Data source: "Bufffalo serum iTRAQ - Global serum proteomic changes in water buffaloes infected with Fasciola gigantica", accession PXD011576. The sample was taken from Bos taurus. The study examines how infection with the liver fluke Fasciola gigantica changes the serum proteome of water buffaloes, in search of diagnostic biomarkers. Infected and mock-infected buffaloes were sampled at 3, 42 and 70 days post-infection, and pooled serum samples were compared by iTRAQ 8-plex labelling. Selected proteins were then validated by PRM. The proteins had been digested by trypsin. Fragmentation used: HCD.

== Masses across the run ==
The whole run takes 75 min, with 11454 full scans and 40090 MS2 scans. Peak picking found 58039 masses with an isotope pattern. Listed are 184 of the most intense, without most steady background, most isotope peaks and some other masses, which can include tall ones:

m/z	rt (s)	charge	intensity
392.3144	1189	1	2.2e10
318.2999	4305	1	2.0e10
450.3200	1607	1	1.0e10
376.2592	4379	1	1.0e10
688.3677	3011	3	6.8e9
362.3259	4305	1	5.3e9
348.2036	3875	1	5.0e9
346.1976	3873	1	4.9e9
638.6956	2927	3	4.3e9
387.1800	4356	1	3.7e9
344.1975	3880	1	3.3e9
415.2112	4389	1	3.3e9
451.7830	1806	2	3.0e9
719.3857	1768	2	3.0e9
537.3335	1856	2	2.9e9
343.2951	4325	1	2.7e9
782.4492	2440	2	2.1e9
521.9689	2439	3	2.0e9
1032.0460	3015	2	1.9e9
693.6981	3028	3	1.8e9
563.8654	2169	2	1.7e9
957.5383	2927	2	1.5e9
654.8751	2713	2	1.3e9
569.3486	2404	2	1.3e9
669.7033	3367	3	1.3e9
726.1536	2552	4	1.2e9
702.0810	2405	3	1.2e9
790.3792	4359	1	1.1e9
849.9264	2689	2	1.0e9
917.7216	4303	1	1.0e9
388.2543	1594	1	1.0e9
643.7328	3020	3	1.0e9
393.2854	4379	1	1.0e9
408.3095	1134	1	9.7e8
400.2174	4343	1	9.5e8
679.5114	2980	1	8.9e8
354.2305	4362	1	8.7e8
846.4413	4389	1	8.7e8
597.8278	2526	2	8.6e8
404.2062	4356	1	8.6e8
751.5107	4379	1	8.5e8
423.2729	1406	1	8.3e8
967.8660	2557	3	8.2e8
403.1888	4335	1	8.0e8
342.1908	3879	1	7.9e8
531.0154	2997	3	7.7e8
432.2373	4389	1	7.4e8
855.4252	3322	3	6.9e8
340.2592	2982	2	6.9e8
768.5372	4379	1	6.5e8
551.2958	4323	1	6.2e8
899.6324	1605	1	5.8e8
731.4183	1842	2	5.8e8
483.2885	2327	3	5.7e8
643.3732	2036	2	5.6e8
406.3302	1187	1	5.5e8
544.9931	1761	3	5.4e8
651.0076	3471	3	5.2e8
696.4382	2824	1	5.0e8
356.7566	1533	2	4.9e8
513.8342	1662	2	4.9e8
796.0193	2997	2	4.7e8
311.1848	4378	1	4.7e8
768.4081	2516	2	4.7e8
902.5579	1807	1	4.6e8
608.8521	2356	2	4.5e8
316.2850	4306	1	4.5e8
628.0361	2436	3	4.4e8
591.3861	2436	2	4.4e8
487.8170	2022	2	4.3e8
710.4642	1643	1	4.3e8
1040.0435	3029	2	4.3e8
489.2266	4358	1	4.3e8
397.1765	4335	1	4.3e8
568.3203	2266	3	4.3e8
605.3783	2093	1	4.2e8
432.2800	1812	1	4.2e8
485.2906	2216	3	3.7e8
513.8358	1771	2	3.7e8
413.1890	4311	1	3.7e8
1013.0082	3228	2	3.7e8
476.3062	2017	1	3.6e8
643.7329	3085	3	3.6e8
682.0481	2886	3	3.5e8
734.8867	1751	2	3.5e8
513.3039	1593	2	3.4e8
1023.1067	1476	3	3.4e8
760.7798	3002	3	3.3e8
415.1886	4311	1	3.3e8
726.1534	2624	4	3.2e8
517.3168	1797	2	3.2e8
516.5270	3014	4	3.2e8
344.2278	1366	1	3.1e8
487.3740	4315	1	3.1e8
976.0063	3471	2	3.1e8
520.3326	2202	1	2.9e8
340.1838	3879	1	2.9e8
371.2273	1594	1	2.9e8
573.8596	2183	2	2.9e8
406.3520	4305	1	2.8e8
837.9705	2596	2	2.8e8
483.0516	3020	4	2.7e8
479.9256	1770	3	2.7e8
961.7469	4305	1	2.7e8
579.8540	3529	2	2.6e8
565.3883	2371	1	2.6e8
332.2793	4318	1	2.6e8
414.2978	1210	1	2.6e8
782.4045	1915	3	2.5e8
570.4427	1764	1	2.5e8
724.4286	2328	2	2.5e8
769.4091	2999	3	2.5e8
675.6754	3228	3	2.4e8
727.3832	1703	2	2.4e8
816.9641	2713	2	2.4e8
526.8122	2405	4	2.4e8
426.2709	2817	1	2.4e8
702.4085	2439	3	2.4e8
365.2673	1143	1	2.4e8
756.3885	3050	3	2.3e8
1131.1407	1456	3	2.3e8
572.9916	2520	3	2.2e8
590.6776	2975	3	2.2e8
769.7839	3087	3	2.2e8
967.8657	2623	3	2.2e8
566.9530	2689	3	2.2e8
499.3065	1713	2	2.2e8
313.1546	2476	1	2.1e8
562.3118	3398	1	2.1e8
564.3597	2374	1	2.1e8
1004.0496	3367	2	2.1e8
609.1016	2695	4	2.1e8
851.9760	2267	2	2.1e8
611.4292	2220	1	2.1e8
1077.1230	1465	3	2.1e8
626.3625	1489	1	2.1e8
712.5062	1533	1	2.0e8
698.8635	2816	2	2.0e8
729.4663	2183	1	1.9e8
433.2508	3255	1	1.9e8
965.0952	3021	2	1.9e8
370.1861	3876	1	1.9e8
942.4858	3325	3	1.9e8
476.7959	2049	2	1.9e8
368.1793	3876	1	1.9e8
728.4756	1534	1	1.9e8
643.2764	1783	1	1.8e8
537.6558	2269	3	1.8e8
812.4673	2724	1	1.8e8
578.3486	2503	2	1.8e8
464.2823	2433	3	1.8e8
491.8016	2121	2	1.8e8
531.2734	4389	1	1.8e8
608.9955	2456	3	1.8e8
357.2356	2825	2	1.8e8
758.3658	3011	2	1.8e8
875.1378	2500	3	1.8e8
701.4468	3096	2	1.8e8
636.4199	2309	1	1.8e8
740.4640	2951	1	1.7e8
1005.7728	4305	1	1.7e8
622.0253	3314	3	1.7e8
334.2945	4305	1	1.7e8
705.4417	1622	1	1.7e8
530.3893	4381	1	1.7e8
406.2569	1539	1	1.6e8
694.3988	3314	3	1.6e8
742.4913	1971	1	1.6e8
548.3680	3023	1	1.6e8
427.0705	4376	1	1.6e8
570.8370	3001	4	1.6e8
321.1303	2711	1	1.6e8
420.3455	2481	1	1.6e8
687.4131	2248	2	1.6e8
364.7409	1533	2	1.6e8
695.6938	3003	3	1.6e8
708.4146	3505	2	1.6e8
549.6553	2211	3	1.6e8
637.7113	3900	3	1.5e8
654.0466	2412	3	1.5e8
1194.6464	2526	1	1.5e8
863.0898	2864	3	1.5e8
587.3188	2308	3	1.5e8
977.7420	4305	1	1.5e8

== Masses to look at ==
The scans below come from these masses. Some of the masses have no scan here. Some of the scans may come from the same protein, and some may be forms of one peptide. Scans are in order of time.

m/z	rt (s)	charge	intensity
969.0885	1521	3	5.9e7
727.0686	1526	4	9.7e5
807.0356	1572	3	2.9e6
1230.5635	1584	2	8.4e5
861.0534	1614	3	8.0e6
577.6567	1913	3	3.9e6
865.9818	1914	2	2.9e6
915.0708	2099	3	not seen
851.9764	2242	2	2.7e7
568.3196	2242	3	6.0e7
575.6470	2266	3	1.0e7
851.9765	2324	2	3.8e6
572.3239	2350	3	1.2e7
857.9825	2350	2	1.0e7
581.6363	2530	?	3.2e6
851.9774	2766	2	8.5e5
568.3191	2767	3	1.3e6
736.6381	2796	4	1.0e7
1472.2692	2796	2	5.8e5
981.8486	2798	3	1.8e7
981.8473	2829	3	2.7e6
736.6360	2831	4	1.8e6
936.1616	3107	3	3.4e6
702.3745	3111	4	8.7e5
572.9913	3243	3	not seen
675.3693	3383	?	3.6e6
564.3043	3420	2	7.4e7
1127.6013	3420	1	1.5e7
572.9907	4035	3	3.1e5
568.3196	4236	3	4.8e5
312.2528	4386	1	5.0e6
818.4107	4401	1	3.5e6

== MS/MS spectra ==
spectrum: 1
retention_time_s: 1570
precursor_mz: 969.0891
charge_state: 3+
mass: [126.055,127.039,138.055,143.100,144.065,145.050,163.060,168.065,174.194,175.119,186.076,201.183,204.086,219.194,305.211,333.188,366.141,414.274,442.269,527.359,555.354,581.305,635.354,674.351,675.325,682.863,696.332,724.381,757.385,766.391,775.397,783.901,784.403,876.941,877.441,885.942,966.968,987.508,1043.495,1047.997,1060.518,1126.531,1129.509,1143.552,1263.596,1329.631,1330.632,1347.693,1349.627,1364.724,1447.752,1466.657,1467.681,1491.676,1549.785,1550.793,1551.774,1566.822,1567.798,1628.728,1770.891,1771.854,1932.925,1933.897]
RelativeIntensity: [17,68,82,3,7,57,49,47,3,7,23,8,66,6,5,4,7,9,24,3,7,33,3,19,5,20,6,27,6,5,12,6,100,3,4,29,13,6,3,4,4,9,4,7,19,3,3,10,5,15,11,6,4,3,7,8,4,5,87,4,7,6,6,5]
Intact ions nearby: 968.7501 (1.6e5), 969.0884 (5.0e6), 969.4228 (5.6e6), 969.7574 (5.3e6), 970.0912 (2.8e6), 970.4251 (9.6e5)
Peak labels:
  138.055 HexNAc fragment oxonium
  144.065 HexNAc fragment oxonium
  168.065 HexNAc-2H2O oxonium
  175.119 y1
  186.076 HexNAc-H2O oxonium
  204.086 HexNAc oxonium
  305.211 intact tag
  333.188 y3
  366.141 HexHexNAc oxonium
  414.274 a1
  442.269 b1
  527.359 a2
  555.354 b2
  581.305 y5
  682.863 Y0 2+
  696.332 y6
  784.403 Y1 2+
  885.942 Y2 2+
  966.968 Y3 2+
  1047.997 Y4 2+
  1364.724 Y0
  1567.798 Y1
  1770.891 Y2
  1932.925 Y3
Proposed peptides:
* (itraq8)-HLN(HexNAc2Hex7)DTFSAR (prob. 90%)
Protein: Ig mu chain C region (A0A3Q1M032, Bos taurus)

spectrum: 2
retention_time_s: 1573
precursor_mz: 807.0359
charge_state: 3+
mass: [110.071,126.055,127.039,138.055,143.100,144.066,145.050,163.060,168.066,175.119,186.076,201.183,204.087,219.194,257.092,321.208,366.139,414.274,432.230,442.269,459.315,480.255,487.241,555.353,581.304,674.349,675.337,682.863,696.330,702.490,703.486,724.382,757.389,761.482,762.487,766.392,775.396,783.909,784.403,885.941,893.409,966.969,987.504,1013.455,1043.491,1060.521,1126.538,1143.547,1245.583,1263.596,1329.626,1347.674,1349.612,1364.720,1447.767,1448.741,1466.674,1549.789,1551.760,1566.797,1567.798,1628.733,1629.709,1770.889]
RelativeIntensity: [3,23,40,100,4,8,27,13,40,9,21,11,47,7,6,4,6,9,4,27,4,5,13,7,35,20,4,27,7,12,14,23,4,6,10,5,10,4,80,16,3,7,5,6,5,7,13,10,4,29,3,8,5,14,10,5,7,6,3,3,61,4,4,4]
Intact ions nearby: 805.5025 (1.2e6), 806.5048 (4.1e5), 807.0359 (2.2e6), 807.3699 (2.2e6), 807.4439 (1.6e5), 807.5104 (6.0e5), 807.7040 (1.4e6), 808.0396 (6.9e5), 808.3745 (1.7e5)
Peak labels:
  110.071 Imm-H
  138.055 HexNAc fragment oxonium
  144.066 HexNAc fragment oxonium
  168.066 HexNAc-2H2O oxonium
  175.119 y1
  186.076 HexNAc-H2O oxonium
  204.087 HexNAc oxonium
  366.139 HexHexNAc oxonium
  414.274 a1
  442.269 b1
  480.255 y4
  555.353 b2
  581.304 y5
  682.863 Y0 2+
  696.330 y6
  784.403 Y1 2+
  885.941 Y2 2+
  966.969 Y3 2+
  1364.720 Y0
  1567.798 Y1
  1770.889 Y2
Proposed peptides:
* (itraq8)-HLN(HexNAc2Hex4)DTFSAR (prob. 90%)
Protein: Ig mu chain C region (A0A3Q1M032, Bos taurus)

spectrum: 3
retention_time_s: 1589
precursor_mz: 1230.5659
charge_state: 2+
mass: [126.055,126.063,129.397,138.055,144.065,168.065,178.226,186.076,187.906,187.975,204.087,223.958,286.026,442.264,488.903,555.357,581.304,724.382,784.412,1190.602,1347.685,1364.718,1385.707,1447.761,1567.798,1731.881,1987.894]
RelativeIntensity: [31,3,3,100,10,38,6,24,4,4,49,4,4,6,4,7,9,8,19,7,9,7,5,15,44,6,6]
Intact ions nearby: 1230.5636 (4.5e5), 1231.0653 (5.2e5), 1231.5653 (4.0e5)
Peak labels:
  138.055 HexNAc fragment oxonium
  144.065 HexNAc fragment oxonium
  168.065 HexNAc-2H2O oxonium
  186.076 HexNAc-H2O oxonium
  204.087 HexNAc oxonium
  442.264 b1
  555.357 b2
  581.304 y5
  784.412 b4
  1190.602 b8
  1364.718 Y0
  1567.798 Y1
Proposed peptides:
* (itraq8)-HLN(HexNAc3Hex3)DTFSAR (prob. 90%)
Protein: Ig mu chain C region (A0A3Q1M032, Bos taurus)

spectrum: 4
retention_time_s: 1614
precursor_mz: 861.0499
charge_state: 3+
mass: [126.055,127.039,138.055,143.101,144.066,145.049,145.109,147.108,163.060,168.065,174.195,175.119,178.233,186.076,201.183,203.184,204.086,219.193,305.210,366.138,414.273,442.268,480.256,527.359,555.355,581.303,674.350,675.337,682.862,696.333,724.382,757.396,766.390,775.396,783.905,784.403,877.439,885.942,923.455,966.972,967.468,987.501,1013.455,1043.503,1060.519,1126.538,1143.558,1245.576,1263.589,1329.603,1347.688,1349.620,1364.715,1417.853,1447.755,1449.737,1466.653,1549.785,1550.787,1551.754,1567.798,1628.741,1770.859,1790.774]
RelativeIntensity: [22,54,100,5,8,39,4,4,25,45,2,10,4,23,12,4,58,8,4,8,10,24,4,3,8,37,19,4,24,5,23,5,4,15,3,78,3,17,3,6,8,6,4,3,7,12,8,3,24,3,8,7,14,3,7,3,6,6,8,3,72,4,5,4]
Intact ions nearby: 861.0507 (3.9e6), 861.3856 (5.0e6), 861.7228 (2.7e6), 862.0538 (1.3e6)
Peak labels:
  138.055 HexNAc fragment oxonium
  144.066 HexNAc fragment oxonium
  168.065 HexNAc-2H2O oxonium
  175.119 y1
  186.076 HexNAc-H2O oxonium
  204.086 HexNAc oxonium
  305.210 intact tag
  366.138 HexHexNAc oxonium
  414.273 a1
  442.268 b1
  480.256 y4
  527.359 a2
  555.355 b2
  581.303 y5
  682.862 Y0 2+
  696.333 y6
  784.403 Y1 2+
  885.942 Y2 2+
  923.455 y8
  966.972 Y3 2+
  967.468 Y3 2+ isotope
  1364.715 Y0
  1567.798 Y1
  1770.859 Y2
Proposed peptides:
* (itraq8)-HLN(HexNAc2Hex5)DTFSAR (prob. 90%)
Protein: Ig mu chain C region (A0A3Q1M032, Bos taurus)

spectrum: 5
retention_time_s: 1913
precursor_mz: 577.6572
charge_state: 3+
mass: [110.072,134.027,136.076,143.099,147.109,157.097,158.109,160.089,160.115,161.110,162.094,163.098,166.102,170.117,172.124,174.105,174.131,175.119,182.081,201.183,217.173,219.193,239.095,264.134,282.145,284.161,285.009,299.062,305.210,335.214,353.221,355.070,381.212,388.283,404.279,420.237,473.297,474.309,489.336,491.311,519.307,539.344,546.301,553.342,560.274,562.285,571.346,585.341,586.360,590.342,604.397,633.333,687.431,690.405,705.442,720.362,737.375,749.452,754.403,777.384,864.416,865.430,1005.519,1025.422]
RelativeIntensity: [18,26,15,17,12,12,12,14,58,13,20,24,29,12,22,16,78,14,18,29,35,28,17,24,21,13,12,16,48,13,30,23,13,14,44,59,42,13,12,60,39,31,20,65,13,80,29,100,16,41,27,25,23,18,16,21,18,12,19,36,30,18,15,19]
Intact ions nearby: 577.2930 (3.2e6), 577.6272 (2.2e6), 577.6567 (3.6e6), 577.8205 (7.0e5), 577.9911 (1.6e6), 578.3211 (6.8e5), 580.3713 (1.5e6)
Peak labels:
  136.076 Imm-Y
  182.081 y1
  264.134 int(PPS-H2O)
  282.145 int(PPS)
  284.161 int(PSV)
  305.210 intact tag
  381.212 y7 3+
  420.237 b1
  491.311 a2
  519.307 b2
  562.285 y5
  585.341 b5 2+
  590.342 b3
  737.375 b4
Proposed peptides:
* (itraq8)-DVAM(ox)K(itraq8)PPSVY (prob. 99%)
Protein: Ig mu chain C region (A0A3Q1M032, Bos taurus)

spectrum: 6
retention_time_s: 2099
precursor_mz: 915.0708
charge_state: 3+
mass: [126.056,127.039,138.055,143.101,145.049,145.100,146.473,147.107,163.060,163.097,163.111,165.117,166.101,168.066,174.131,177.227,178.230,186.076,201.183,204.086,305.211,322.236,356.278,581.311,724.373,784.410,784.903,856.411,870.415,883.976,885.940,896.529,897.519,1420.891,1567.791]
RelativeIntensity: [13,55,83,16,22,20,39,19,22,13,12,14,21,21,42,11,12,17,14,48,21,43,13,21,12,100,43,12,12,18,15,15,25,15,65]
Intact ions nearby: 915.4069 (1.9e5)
Peak labels: -
Proposed peptides: unidentified

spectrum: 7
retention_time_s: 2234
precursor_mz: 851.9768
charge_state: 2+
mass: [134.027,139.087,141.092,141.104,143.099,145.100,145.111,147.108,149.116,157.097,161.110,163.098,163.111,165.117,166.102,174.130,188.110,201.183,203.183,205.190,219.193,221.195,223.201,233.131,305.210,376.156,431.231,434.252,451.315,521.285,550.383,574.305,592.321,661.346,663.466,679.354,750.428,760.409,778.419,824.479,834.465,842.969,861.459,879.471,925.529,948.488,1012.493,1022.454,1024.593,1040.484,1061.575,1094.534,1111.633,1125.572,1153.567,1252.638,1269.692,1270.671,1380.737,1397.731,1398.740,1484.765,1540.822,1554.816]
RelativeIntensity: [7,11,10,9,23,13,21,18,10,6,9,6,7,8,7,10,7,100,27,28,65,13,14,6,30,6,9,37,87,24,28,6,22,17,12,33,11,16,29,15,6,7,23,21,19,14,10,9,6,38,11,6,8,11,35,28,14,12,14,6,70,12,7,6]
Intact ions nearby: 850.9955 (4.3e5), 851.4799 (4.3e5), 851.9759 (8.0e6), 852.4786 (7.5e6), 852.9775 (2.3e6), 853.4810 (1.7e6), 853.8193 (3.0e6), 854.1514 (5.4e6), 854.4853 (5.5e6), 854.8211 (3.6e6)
Peak labels:
  305.210 intact tag
  434.252 b1
  451.315 y1
  521.285 b2
  550.383 y2
  574.305 b3-H2O
  592.321 b3
  661.346 b4-H2O
  663.466 y3
  679.354 b4
  750.428 a5
  760.409 b5-H2O
  778.419 b5
  824.479 y4
  842.969 precursor-H2O 2+
  861.459 b6-H2O
  879.471 b6
  925.529 y5
  1012.493 a7
  1024.593 y6
  1040.484 b7
  1111.633 y7
  1125.572 a8
  1153.567 b8
  1252.638 b9
  1269.692 y9
Proposed peptides:
* [+304.2054]-ESASVTC[+58.0055]LVK[+304.2054] (prob. 90%)
Protein: Ig mu chain C region (A0A3Q1M032, Bos taurus)

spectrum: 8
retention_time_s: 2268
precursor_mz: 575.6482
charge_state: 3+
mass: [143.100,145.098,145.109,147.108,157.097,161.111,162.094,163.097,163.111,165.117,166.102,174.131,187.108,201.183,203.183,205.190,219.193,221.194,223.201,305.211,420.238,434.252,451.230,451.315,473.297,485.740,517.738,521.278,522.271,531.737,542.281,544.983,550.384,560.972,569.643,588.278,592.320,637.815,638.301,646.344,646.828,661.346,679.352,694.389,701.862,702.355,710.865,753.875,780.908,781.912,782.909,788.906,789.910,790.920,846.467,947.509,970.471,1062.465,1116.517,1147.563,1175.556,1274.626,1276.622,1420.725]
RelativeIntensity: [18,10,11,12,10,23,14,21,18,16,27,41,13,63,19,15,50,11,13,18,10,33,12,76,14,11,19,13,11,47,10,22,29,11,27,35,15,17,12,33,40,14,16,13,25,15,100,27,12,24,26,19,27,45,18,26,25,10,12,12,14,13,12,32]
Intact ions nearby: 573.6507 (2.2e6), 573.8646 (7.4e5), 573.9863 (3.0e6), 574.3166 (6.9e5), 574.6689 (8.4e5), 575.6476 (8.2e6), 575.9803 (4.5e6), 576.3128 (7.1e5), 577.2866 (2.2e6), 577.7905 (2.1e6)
Peak labels: -
Proposed peptides: unassigned

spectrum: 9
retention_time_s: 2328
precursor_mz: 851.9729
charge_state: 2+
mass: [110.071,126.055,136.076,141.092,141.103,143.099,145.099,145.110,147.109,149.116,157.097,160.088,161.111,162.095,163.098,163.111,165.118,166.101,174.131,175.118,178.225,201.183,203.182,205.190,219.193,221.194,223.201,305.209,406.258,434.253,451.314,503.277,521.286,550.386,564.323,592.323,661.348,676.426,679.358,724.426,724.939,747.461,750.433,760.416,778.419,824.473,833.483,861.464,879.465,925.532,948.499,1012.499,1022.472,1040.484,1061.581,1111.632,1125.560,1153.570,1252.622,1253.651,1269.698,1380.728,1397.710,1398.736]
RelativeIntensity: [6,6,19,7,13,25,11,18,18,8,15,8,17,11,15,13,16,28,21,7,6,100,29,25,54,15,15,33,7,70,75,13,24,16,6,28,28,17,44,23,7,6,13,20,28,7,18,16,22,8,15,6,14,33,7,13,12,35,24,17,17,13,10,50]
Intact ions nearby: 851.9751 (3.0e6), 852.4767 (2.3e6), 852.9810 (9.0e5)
The same precursor as scan 7, but 2 min later. The peaks in common include scan 7's b8, b9, y1, y2, y4, y5, y7 and y9.
Peak labels:
  305.209 intact tag
  406.258 a1
  434.253 b1
  451.314 y1
  503.277 b2-H2O
  521.286 b2
  550.386 y2
  564.323 a3
  592.323 b3
  661.348 b4-H2O
  679.358 b4
  760.416 b5-H2O
  778.419 b5
  824.473 y4
  861.464 b6-H2O
  879.465 b6
  925.532 y5
  1022.472 b7-H2O
  1040.484 b7
  1111.632 y7
  1153.570 b8
  1252.622 b9
  1269.698 y9
Proposed peptides:
* [+304.2054]-ESASVTC[+58.0055]LVK[+304.2054] (prob. 90%)
Protein: Ig mu chain C region (A0A3Q1M032, Bos taurus)

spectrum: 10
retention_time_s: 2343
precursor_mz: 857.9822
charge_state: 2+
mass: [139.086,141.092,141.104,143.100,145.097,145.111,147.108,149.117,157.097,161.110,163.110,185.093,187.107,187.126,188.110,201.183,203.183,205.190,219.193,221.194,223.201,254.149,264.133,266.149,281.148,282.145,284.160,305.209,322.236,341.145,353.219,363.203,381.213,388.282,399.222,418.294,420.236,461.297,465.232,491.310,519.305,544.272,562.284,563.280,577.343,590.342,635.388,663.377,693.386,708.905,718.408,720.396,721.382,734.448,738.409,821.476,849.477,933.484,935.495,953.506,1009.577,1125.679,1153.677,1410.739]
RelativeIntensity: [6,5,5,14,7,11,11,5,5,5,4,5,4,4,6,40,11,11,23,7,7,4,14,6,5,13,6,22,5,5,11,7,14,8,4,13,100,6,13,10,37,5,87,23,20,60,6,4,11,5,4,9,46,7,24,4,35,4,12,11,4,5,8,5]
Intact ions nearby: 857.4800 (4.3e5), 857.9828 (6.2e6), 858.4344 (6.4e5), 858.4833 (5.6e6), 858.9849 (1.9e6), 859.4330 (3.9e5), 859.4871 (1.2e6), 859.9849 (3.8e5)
Against scan 5, this peptide measures about 16.00 Da lighter. Recurring here: that scan's b1, b2, b3 and y5. Shifted by that mass, divided by the ion's charge: that scan's b4 to 721.382, b5 2+ to 577.343.
Peak labels:
  157.097 int(PS-CO)
  185.093 int(PS)
  187.107 int(SV)
  264.133 int(PPS-H2O)
  266.149 int(PSV-H2O)
  281.148 y2
  282.145 int(PPS)
  284.160 int(PSV)
  305.209 intact tag
  381.213 int(PPSV)
  420.236 b1
  465.232 y4
  491.310 a2
  519.305 b2
  544.272 y5-H2O
  562.284 y5
  577.343 b5 2+
  590.342 b3
  693.386 a4
  708.905 b8-H2O 2+
  721.382 b4
  734.448 int(VAMK(itraq8))
  1125.679 a5
  1153.677 b5
Proposed peptides:
* (itraq8)-DVAMK(itraq8)PPSVY (prob. 99%)
Protein: Ig mu chain C region (A0A3Q1M032, Bos taurus)

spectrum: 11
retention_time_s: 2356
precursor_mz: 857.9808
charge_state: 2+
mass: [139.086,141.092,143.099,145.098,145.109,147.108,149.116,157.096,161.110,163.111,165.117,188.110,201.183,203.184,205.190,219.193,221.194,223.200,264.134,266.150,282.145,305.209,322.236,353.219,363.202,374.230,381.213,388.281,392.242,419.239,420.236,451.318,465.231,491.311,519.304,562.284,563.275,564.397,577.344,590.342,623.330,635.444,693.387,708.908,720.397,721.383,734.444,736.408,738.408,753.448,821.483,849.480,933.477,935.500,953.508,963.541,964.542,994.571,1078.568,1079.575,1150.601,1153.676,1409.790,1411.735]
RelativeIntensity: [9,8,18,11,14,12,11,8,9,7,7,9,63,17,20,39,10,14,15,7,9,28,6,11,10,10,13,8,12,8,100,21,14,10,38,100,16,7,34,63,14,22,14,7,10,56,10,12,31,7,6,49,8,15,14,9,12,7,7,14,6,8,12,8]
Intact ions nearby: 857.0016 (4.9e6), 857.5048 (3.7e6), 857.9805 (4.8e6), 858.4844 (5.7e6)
The same precursor as scan 10 and at about the same time. The peaks in common include scan 10's b1, b2, b3, b4, b5, b5 2+, y4 and y5.
Peak labels:
  264.134 int(PPS-H2O)
  282.145 int(PPS)
  305.209 intact tag
  381.213 int(PPSV)
  392.242 a1
  420.236 b1
  465.231 y4
  491.311 a2
  519.304 b2
  562.284 y5
  577.344 b5 2+
  590.342 b3
  693.387 a4
  708.908 b8-H2O 2+
  721.383 b4
  734.444 int(VAMK(itraq8))
  994.571 y6
  1153.676 b5
Proposed peptides:
* (itraq8)-DVAMK(itraq8)PPSVY (prob. 98%)
Protein: Ig mu chain C region (A0A3Q1M032, Bos taurus)

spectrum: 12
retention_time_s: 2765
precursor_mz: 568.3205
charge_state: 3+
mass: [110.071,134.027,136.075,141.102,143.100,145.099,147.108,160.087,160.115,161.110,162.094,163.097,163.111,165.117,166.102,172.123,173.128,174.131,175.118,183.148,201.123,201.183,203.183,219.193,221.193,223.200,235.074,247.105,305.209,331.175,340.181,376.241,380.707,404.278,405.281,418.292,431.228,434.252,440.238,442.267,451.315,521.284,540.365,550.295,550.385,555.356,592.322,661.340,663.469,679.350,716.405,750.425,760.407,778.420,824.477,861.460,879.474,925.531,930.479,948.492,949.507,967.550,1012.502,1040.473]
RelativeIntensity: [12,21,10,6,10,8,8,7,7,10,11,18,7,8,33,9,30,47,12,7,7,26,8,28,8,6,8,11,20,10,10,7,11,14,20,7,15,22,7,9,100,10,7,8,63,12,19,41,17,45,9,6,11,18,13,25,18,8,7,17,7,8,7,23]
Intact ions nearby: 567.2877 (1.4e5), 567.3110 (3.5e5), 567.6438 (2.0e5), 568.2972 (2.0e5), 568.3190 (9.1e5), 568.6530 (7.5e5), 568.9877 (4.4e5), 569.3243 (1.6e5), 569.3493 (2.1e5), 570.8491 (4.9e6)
Same neutral mass as scan 7, at another charge, but 9 min later. Shared peaks include scan 7's b5, b6, b7, y1, y2, y3, y4 and y5.
Peak labels:
  173.128 int(VT-CO)
  201.123 int(VT)
  305.209 intact tag
  434.252 b1
  451.315 y1
  521.284 b2
  550.385 y2
  592.322 b3
  661.340 b4-H2O
  663.469 y3
  679.350 b4
  750.425 a5
  760.407 b5-H2O
  778.420 b5
  824.477 y4
  861.460 b6-H2O
  879.474 b6
  925.531 y5
  1040.473 b7
Proposed peptides:
* [+304.2054]-ESASVTC[+58.0055]LVK[+304.2054] (prob. 90%)
Protein: Ig mu chain C region (A0A3Q1M032, Bos taurus)

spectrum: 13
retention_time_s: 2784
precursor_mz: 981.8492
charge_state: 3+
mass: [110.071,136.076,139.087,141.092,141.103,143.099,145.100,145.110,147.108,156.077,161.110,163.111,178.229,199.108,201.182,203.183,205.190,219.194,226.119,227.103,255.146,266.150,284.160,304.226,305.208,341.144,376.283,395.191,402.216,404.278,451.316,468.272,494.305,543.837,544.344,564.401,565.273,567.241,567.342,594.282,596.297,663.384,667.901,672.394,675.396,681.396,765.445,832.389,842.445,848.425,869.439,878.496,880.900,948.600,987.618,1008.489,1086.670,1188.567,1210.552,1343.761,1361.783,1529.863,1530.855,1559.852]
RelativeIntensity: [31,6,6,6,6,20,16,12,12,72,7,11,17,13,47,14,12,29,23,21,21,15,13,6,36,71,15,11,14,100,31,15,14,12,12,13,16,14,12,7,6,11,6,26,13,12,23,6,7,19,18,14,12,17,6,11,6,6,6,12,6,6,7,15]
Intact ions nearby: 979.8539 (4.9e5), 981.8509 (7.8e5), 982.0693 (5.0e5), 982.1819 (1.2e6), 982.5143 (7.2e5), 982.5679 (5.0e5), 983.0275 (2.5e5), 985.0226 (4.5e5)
Peak labels:
  110.071 Imm-H
  136.076 Imm-Y
  156.077 y1
  255.146 y2
  266.150 int(PAP)
  284.160 int(PSV)
  341.144 int(PQD)
  395.191 int(PAPE)
  402.216 y3
  494.305 b3 2+
  543.837 b4 2+
  565.273 y4
  567.241 int(PEPQD)
  672.394 b7-H2O 2+
  681.396 b7 2+
  765.445 b9 2+
  848.425 y7
  878.496 b11 2+
  987.618 b3
  1086.670 b4
  1188.567 y10
  1343.761 b7-H2O
  1361.783 b7
  1529.863 b9
  1530.855 b9 isotope
Proposed peptides:
* (itraq8)-SK(itraq8)YVTSSPAPEPQDPSVYFVH (prob. 99%)
Protein: Ig mu chain C region (A0A3Q1M032, Bos taurus)

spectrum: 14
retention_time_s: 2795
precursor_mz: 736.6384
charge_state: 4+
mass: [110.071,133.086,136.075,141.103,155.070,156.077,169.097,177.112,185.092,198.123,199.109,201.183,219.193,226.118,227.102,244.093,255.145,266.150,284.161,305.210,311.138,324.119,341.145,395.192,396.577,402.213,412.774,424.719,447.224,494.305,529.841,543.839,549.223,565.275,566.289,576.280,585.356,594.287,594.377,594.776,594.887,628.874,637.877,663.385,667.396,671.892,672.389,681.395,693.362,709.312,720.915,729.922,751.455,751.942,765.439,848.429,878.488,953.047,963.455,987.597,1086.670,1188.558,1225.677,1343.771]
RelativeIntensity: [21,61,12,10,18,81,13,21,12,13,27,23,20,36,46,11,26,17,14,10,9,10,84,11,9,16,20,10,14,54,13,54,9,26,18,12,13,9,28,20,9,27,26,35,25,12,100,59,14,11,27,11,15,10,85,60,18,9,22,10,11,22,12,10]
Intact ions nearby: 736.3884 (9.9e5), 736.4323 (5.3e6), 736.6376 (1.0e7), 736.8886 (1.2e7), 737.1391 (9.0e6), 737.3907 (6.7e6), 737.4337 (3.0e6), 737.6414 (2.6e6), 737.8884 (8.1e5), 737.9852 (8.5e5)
Same neutral mass as scan 13, in a different charge state and at about the same time. Shared peaks include scan 13's b9 2+, b11 2+, y1, y2, y3, y4, y7 and y10.
Peak labels:
  110.071 Imm-H
  136.075 Imm-Y
  141.103 int(PA-CO)
  156.077 y1
  169.097 int(PA)
  185.092 int(SP)
  198.123 int(PQ-CO)
  199.109 int(PE-CO)
  226.118 int(PQ)
  227.102 int(PE)
  244.093 int(QD)
  255.145 y2
  266.150 int(PAP)
  284.161 int(PSV)
  305.210 intact tag
  311.138 int(YF)
  341.145 int(PQD)
  395.192 int(PAPE)
  402.213 y3
  412.774 b2 2+
  424.719 y7 2+
  447.224 int(PSVY)
  494.305 b3 2+
  543.839 b4 2+
  565.275 y4
  585.356 b5-H2O 2+
  594.287 int(PSVYF)
  594.776 y10 2+
  628.874 b6-H2O 2+
  637.877 b6 2+
  672.389 b7-H2O 2+
  681.395 b7 2+
  693.362 int(PSVYFV)
  720.915 b8-H2O 2+
  729.922 b8 2+
  765.439 b9 2+
  848.429 y7
  878.488 b11 2+
  963.455 y8
  987.597 b3
  1086.670 b4
  1188.558 y10
  1343.771 b7-H2O
Proposed peptides:
* (itraq8)-SK(itraq8)YVTSSPAPEPQDPSVYFVH (prob. 99%)
Protein: Ig mu chain C region (A0A3Q1M032, Bos taurus)

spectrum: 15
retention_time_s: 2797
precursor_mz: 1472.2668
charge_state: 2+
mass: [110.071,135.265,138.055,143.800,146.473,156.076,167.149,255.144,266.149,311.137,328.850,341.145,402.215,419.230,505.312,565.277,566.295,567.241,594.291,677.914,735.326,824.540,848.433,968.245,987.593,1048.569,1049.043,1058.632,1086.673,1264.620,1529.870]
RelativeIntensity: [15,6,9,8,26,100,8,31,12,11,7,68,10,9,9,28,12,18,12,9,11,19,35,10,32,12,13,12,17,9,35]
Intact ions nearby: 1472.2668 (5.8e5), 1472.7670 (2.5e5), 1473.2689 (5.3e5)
The same neutral mass as scan 14, at another charge and at about the same time. Recurring here: that scan's b3, b4, y1, y2, y3, y4 and y7.
Peak labels:
  110.071 Imm-H
  156.076 y1
  255.144 y2
  266.149 int(PAP)
  311.137 int(YF)
  341.145 int(PQD)
  402.215 y3
  565.277 y4
  567.241 int(PEPQD)
  594.291 int(PSVYF)
  824.540 b2
  848.433 y7
  987.593 b3
  1048.569 b14 2+
  1086.673 b4
  1529.870 b9
Proposed peptides:
* (itraq8)-SK(itraq8)YVTSSPAPEPQDPSVYFVH (prob. 90%)
Protein: Ig mu chain C region (A0A3Q1M032, Bos taurus)

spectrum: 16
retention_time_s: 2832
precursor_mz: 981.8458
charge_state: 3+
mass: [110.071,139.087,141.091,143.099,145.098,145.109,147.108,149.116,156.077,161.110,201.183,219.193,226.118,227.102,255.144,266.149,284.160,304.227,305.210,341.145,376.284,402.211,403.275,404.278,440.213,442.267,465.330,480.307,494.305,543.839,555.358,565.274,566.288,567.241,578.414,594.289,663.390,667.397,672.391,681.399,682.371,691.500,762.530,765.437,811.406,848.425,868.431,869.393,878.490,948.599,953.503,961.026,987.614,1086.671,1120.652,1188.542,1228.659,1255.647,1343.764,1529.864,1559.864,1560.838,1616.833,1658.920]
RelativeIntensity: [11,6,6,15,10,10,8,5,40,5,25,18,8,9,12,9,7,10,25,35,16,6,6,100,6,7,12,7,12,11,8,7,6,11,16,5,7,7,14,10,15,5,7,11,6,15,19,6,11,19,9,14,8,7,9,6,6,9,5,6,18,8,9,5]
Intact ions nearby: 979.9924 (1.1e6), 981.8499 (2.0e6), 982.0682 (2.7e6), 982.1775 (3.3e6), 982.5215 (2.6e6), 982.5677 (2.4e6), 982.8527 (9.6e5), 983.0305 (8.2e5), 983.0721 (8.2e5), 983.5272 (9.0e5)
Same neutral mass as scan 15, in a different charge state. Recurring here: scan 15's b3, b4, b9, y1, y2, y3, y4 and y7.
Peak labels:
  110.071 Imm-H
  156.077 y1
  255.144 y2
  266.149 int(PAP)
  284.160 int(PSV)
  305.210 intact tag
  341.145 int(PQD)
  402.211 y3
  494.305 b3 2+
  543.839 b4 2+
  565.274 y4
  567.241 int(PEPQD)
  594.289 int(PSVYF)
  672.391 b7-H2O 2+
  681.399 b7 2+
  765.437 b9 2+
  848.425 y7
  878.490 b11 2+
  987.614 b3
  1086.671 b4
  1343.764 b7-H2O
  1529.864 b9
Proposed peptides:
* (itraq8)-SK(itraq8)YVTSSPAPEPQDPSVYFVH (prob. 99%)
Protein: Ig mu chain C region (A0A3Q1M032, Bos taurus)

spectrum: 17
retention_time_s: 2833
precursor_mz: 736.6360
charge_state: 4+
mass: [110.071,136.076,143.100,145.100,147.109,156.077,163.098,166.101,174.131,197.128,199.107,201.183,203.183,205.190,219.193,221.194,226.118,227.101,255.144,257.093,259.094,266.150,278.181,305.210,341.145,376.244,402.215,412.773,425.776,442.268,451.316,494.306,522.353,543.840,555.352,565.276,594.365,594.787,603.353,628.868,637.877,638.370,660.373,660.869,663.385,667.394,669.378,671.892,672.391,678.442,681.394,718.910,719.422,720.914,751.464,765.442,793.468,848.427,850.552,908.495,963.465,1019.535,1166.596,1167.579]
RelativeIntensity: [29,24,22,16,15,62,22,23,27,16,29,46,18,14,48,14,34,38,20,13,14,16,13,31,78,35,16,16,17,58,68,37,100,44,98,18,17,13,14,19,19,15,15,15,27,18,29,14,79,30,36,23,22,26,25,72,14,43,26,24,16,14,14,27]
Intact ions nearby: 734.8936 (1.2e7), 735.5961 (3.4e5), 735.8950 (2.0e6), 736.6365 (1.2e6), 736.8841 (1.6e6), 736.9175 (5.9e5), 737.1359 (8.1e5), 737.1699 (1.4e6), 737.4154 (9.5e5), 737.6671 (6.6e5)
Same neutral mass as scan 16, in a different charge state and at about the same time. Recurring here: that scan's b4 2+, b7 2+, b9 2+, y1, y2, y3, y4 and y7.
Peak labels:
  110.071 Imm-H
  136.076 Imm-Y
  156.077 y1
  255.144 y2
  266.150 int(PAP)
  305.210 intact tag
  341.145 int(PQD)
  402.215 y3
  412.773 b2 2+
  494.306 b3 2+
  543.840 b4 2+
  565.276 y4
  594.365 b5 2+
  594.787 y10 2+
  628.868 b6-H2O 2+
  637.877 b6 2+
  672.391 b7-H2O 2+
  681.394 b7 2+
  720.914 b8-H2O 2+
  765.442 b9 2+
  848.427 y7
Proposed peptides:
* (itraq8)-SK(itraq8)YVTSSPAPEPQDPSVYFVH (prob. 99%)
Protein: Ig mu chain C region (A0A3Q1M032, Bos taurus)

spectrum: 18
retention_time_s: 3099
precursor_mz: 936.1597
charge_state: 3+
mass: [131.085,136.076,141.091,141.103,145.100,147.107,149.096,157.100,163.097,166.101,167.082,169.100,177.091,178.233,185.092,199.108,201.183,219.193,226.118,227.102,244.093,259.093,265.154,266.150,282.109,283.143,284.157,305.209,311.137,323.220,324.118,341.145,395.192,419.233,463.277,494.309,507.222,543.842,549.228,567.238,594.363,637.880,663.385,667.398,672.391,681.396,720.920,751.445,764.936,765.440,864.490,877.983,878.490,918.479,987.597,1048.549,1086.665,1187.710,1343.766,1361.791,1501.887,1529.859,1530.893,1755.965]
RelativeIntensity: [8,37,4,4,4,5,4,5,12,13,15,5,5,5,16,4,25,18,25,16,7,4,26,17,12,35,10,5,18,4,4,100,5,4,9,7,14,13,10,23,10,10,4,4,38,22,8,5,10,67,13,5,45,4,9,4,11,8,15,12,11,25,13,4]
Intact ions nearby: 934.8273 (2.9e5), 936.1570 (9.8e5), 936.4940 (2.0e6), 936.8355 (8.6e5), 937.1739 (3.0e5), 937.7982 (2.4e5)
Compared with scan 17, the neutral mass is about 137.06 Da lighter. Shared peaks include scan 17's b3 2+, b4 2+, b5 2+, b6 2+, b7 2+ and b9 2+. Shifted by that mass: scan 17's y3 to 265.154 (y2 here).
Peak labels:
  136.076 Imm-Y
  167.082 int(SP-H2O)
  185.092 int(SP)
  199.108 int(PE-CO)
  226.118 int(PQ)
  227.102 int(PE)
  244.093 int(QD)
  265.154 y2
  266.150 int(PAP)
  283.143 int(YF-CO)
  284.157 int(PSV)
  305.209 intact tag
  311.137 int(YF)
  341.145 int(PQD)
  395.192 int(PAPE)
  494.309 b3 2+
  543.842 b4 2+
  567.238 int(PEPQD)
  594.363 b5 2+
  637.880 b6 2+
  672.391 b7-H2O 2+
  681.396 b7 2+
  720.920 b8-H2O 2+
  765.440 b9 2+
  878.490 b11 2+
  987.597 b3
  1048.549 b14 2+
  1086.665 b4
  1187.710 b5
  1343.766 b7-H2O
  1361.791 b7
  1501.887 a9
  1529.859 b9
  1755.965 b11
Proposed peptides:
* (itraq8)-SK(itraq8)YVTSSPAPEPQDPSVYFV (prob. 90%)
Protein: Ig mu chain C region (A0A3Q1M032, Bos taurus)

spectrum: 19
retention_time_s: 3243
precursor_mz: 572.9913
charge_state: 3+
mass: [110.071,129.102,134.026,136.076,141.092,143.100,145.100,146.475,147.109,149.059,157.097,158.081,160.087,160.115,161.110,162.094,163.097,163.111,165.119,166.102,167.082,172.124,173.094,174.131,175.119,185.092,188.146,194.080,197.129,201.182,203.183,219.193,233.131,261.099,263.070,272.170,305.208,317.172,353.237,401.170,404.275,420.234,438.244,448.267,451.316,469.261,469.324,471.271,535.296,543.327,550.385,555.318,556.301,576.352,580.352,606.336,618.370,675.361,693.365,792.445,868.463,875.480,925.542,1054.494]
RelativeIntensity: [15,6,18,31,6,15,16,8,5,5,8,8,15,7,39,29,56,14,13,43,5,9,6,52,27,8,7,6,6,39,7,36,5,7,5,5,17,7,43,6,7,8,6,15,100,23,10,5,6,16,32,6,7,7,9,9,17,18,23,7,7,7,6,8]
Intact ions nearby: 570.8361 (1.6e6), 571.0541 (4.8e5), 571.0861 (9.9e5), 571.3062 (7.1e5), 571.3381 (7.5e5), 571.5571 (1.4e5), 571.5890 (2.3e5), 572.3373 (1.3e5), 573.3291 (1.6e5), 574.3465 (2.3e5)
Peak labels:
  305.208 intact tag
  448.267 b1
  451.316 y1
  535.296 b2
  550.385 y2
  606.336 b3
  675.361 b4-H2O
  693.365 b4
  792.445 b5
  875.480 b6-H2O
  925.542 y5
  1054.494 b7
Proposed peptides:
* [+304.2054]-E[+14.0157]SASVTC[+58.0055]LVK[+304.2054] (prob. 40%)
Protein: Ig mu chain C region (A0A3Q1M032, Bos taurus), if the peptide is right

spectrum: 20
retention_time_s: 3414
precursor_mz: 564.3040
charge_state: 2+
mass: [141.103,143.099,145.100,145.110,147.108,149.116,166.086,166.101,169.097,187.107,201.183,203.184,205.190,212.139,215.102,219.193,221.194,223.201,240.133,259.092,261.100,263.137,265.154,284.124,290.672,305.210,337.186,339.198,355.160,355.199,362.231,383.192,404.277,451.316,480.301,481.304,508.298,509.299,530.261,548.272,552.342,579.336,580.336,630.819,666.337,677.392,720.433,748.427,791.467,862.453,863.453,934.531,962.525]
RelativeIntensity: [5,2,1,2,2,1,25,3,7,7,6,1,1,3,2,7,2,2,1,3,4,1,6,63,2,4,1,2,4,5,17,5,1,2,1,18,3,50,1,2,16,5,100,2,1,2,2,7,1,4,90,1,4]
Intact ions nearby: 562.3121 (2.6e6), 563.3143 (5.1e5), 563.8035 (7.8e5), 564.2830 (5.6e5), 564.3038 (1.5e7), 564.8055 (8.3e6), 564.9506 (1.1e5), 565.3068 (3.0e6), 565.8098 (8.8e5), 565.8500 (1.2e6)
Peak labels:
  141.103 int(AP-CO)
  166.086 y1
  169.097 int(AP)
  187.107 int(DV-CO)
  215.102 int(DV)
  240.133 int(APA)
  265.154 y2
  284.124 int(PAD)
  305.210 intact tag
  355.160 int(APAD)
  362.231 b1
  383.192 int(PADV)
  481.304 a2
  509.299 b2
  530.261 y5-H2O
  548.272 y5
  552.342 a3
  580.336 b3
  677.392 b4
  720.433 a5
  748.427 b5
  863.453 b6
  934.531 a7
  962.525 b7
Proposed peptides:
* (itraq8)-GFAPADVF (prob. 99%)
Protein: Ig mu chain C region (A0A3Q1M032, Bos taurus)

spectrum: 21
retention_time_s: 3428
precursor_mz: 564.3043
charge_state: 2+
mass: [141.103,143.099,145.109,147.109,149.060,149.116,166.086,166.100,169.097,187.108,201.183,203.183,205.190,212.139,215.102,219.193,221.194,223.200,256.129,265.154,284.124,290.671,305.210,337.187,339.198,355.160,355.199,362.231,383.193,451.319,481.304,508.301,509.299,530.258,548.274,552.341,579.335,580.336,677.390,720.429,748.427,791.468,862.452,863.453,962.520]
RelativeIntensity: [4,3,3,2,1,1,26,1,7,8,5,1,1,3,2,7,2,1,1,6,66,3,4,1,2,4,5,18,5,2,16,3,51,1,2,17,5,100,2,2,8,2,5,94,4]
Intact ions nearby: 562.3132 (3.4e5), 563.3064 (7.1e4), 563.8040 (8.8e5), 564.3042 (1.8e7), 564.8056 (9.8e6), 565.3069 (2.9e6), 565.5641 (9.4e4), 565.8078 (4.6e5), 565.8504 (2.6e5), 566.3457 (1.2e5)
The same precursor as scan 20 and at about the same time. The peaks in common include that scan's b3, b4, b5, b6, b7, y1, y2 and y5.
Peak labels:
  141.103 int(AP-CO)
  166.086 y1
  169.097 int(AP)
  187.108 int(DV-CO)
  215.102 int(DV)
  265.154 y2
  284.124 int(PAD)
  305.210 intact tag
  355.160 int(APAD)
  362.231 b1
  383.193 int(PADV)
  481.304 a2
  509.299 b2
  530.258 y5-H2O
  548.274 y5
  552.341 a3
  580.336 b3
  677.390 b4
  720.429 a5
  748.427 b5
  863.453 b6
  962.520 b7
Proposed peptides:
* (itraq8)-GFAPADVF (prob. 99%)
Protein: Ig mu chain C region (A0A3Q1M032, Bos taurus)

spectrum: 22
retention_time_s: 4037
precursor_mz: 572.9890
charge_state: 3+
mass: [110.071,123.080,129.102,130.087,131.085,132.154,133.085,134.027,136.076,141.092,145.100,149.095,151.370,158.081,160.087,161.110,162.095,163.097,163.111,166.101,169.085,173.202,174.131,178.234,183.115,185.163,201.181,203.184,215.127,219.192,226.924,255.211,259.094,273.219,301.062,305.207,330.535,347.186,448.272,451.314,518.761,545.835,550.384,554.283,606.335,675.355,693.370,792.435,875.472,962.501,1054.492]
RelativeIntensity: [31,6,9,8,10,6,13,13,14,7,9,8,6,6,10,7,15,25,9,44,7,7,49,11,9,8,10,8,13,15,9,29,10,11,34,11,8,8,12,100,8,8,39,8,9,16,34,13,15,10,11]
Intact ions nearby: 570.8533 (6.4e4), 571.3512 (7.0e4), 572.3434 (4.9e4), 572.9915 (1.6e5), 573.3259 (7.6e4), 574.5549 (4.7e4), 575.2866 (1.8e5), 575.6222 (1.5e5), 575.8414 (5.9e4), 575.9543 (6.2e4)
Peak labels:
  448.272 b1
  451.314 y1
  550.384 y2
  606.335 b3
  675.355 b4-H2O
  693.370 b4
  792.435 b5
  875.472 b6-H2O
  1054.492 b7
Proposed peptides:
* [+304.2054]-E[+14.0157]SASVTC[+58.0055]LVK[+304.2054] (prob. 40%)
Protein: Ig mu chain C region (A0A3Q1M032, Bos taurus), if the peptide is right

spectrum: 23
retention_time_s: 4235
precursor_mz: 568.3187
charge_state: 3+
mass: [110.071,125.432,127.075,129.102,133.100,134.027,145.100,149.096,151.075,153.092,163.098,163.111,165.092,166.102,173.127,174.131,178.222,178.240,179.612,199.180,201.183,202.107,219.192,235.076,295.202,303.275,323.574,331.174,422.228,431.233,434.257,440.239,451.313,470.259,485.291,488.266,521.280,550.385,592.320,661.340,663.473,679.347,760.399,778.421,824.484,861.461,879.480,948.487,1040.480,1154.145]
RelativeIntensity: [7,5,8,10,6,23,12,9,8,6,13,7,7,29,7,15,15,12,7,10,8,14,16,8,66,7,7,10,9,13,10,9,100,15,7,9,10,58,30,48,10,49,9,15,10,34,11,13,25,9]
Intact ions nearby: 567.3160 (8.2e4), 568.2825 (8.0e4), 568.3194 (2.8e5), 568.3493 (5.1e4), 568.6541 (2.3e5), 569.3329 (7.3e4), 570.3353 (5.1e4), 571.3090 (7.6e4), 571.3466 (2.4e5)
The same neutral mass as scan 9, at another charge, but 32 min later. Recurring here: scan 9's b3, b4, b5, b6, b7, y1, y2 and y4.
Peak labels:
  434.257 b1
  451.313 y1
  521.280 b2
  550.385 y2
  592.320 b3
  661.340 b4-H2O
  663.473 y3
  679.347 b4
  760.399 b5-H2O
  778.421 b5
  824.484 y4
  861.461 b6-H2O
  879.480 b6
  1040.480 b7
Proposed peptides:
* [+304.2054]-ESASVTC[+58.0055]LVK[+304.2054] (prob. 90%)
Protein: Ig mu chain C region (A0A3Q1M032, Bos taurus)

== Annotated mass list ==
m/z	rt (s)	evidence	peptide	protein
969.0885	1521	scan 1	(itraq8)-HLN(HexNAc2Hex7)DTFSAR	Ig mu chain C region (A0A3Q1M032)
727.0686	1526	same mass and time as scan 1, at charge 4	(itraq8)-HLN(HexNAc2Hex7)DTFSAR	Ig mu chain C region (A0A3Q1M032)
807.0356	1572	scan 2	(itraq8)-HLN(HexNAc2Hex4)DTFSAR	Ig mu chain C region (A0A3Q1M032)
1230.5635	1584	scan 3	(itraq8)-HLN(HexNAc3Hex3)DTFSAR	Ig mu chain C region (A0A3Q1M032)
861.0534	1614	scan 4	(itraq8)-HLN(HexNAc2Hex5)DTFSAR	Ig mu chain C region (A0A3Q1M032)
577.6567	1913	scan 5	(itraq8)-DVAM(ox)K(itraq8)PPSVY	Ig mu chain C region (A0A3Q1M032)
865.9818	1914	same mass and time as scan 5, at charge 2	(itraq8)-DVAM(ox)K(itraq8)PPSVY	Ig mu chain C region (A0A3Q1M032)
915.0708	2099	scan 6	no label	-
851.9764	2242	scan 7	[+304.2054]-ESASVTC[+58.0055]LVK[+304.2054]	Ig mu chain C region (A0A3Q1M032)
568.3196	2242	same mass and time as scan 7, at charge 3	[+304.2054]-ESASVTC[+58.0055]LVK[+304.2054]	Ig mu chain C region (A0A3Q1M032)
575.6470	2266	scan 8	no label	-
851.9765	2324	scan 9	[+304.2054]-ESASVTC[+58.0055]LVK[+304.2054]	Ig mu chain C region (A0A3Q1M032)
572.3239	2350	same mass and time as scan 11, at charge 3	(itraq8)-DVAMK(itraq8)PPSVY	Ig mu chain C region (A0A3Q1M032)
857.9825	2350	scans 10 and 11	(itraq8)-DVAMK(itraq8)PPSVY	Ig mu chain C region (A0A3Q1M032)
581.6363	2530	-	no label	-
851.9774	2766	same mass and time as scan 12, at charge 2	[+304.2054]-ESASVTC[+58.0055]LVK[+304.2054]	Ig mu chain C region (A0A3Q1M032)
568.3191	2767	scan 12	[+304.2054]-ESASVTC[+58.0055]LVK[+304.2054]	Ig mu chain C region (A0A3Q1M032)
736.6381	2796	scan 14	(itraq8)-SK(itraq8)YVTSSPAPEPQDPSVYFVH	Ig mu chain C region (A0A3Q1M032)
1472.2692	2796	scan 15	(itraq8)-SK(itraq8)YVTSSPAPEPQDPSVYFVH	Ig mu chain C region (A0A3Q1M032)
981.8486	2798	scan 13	(itraq8)-SK(itraq8)YVTSSPAPEPQDPSVYFVH	Ig mu chain C region (A0A3Q1M032)
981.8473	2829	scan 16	(itraq8)-SK(itraq8)YVTSSPAPEPQDPSVYFVH	Ig mu chain C region (A0A3Q1M032)
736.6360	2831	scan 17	(itraq8)-SK(itraq8)YVTSSPAPEPQDPSVYFVH	Ig mu chain C region (A0A3Q1M032)
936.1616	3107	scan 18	(itraq8)-SK(itraq8)YVTSSPAPEPQDPSVYFV	Ig mu chain C region (A0A3Q1M032)
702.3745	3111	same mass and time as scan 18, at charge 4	(itraq8)-SK(itraq8)YVTSSPAPEPQDPSVYFV	Ig mu chain C region (A0A3Q1M032)
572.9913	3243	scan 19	[+304.2054]-E[+14.0157]SASVTC[+58.0055]LVK[+304.2054] (only a guess)	Ig mu chain C region (A0A3Q1M032), if the peptide is right
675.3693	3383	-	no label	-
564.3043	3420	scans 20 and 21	(itraq8)-GFAPADVF	Ig mu chain C region (A0A3Q1M032)
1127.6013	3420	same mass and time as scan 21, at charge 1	(itraq8)-GFAPADVF	Ig mu chain C region (A0A3Q1M032)
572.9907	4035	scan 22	[+304.2054]-E[+14.0157]SASVTC[+58.0055]LVK[+304.2054] (only a guess)	Ig mu chain C region (A0A3Q1M032), if the peptide is right
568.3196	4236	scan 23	[+304.2054]-ESASVTC[+58.0055]LVK[+304.2054]	Ig mu chain C region (A0A3Q1M032)
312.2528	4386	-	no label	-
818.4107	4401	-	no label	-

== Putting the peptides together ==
- Scans 1, 2, 3, 4, 5, 7, 9, 10, 11, 12, 13, 14, 15, 16, 17, 18, 20, 21 and 23: 6 peptides of Ig mu chain C region (A0A3Q1M032, Bos taurus). These scans cover residues 327-335, 373-382, 395-412 and 425-445 of its 503 residues. Scans 19 and 22 may belong here too.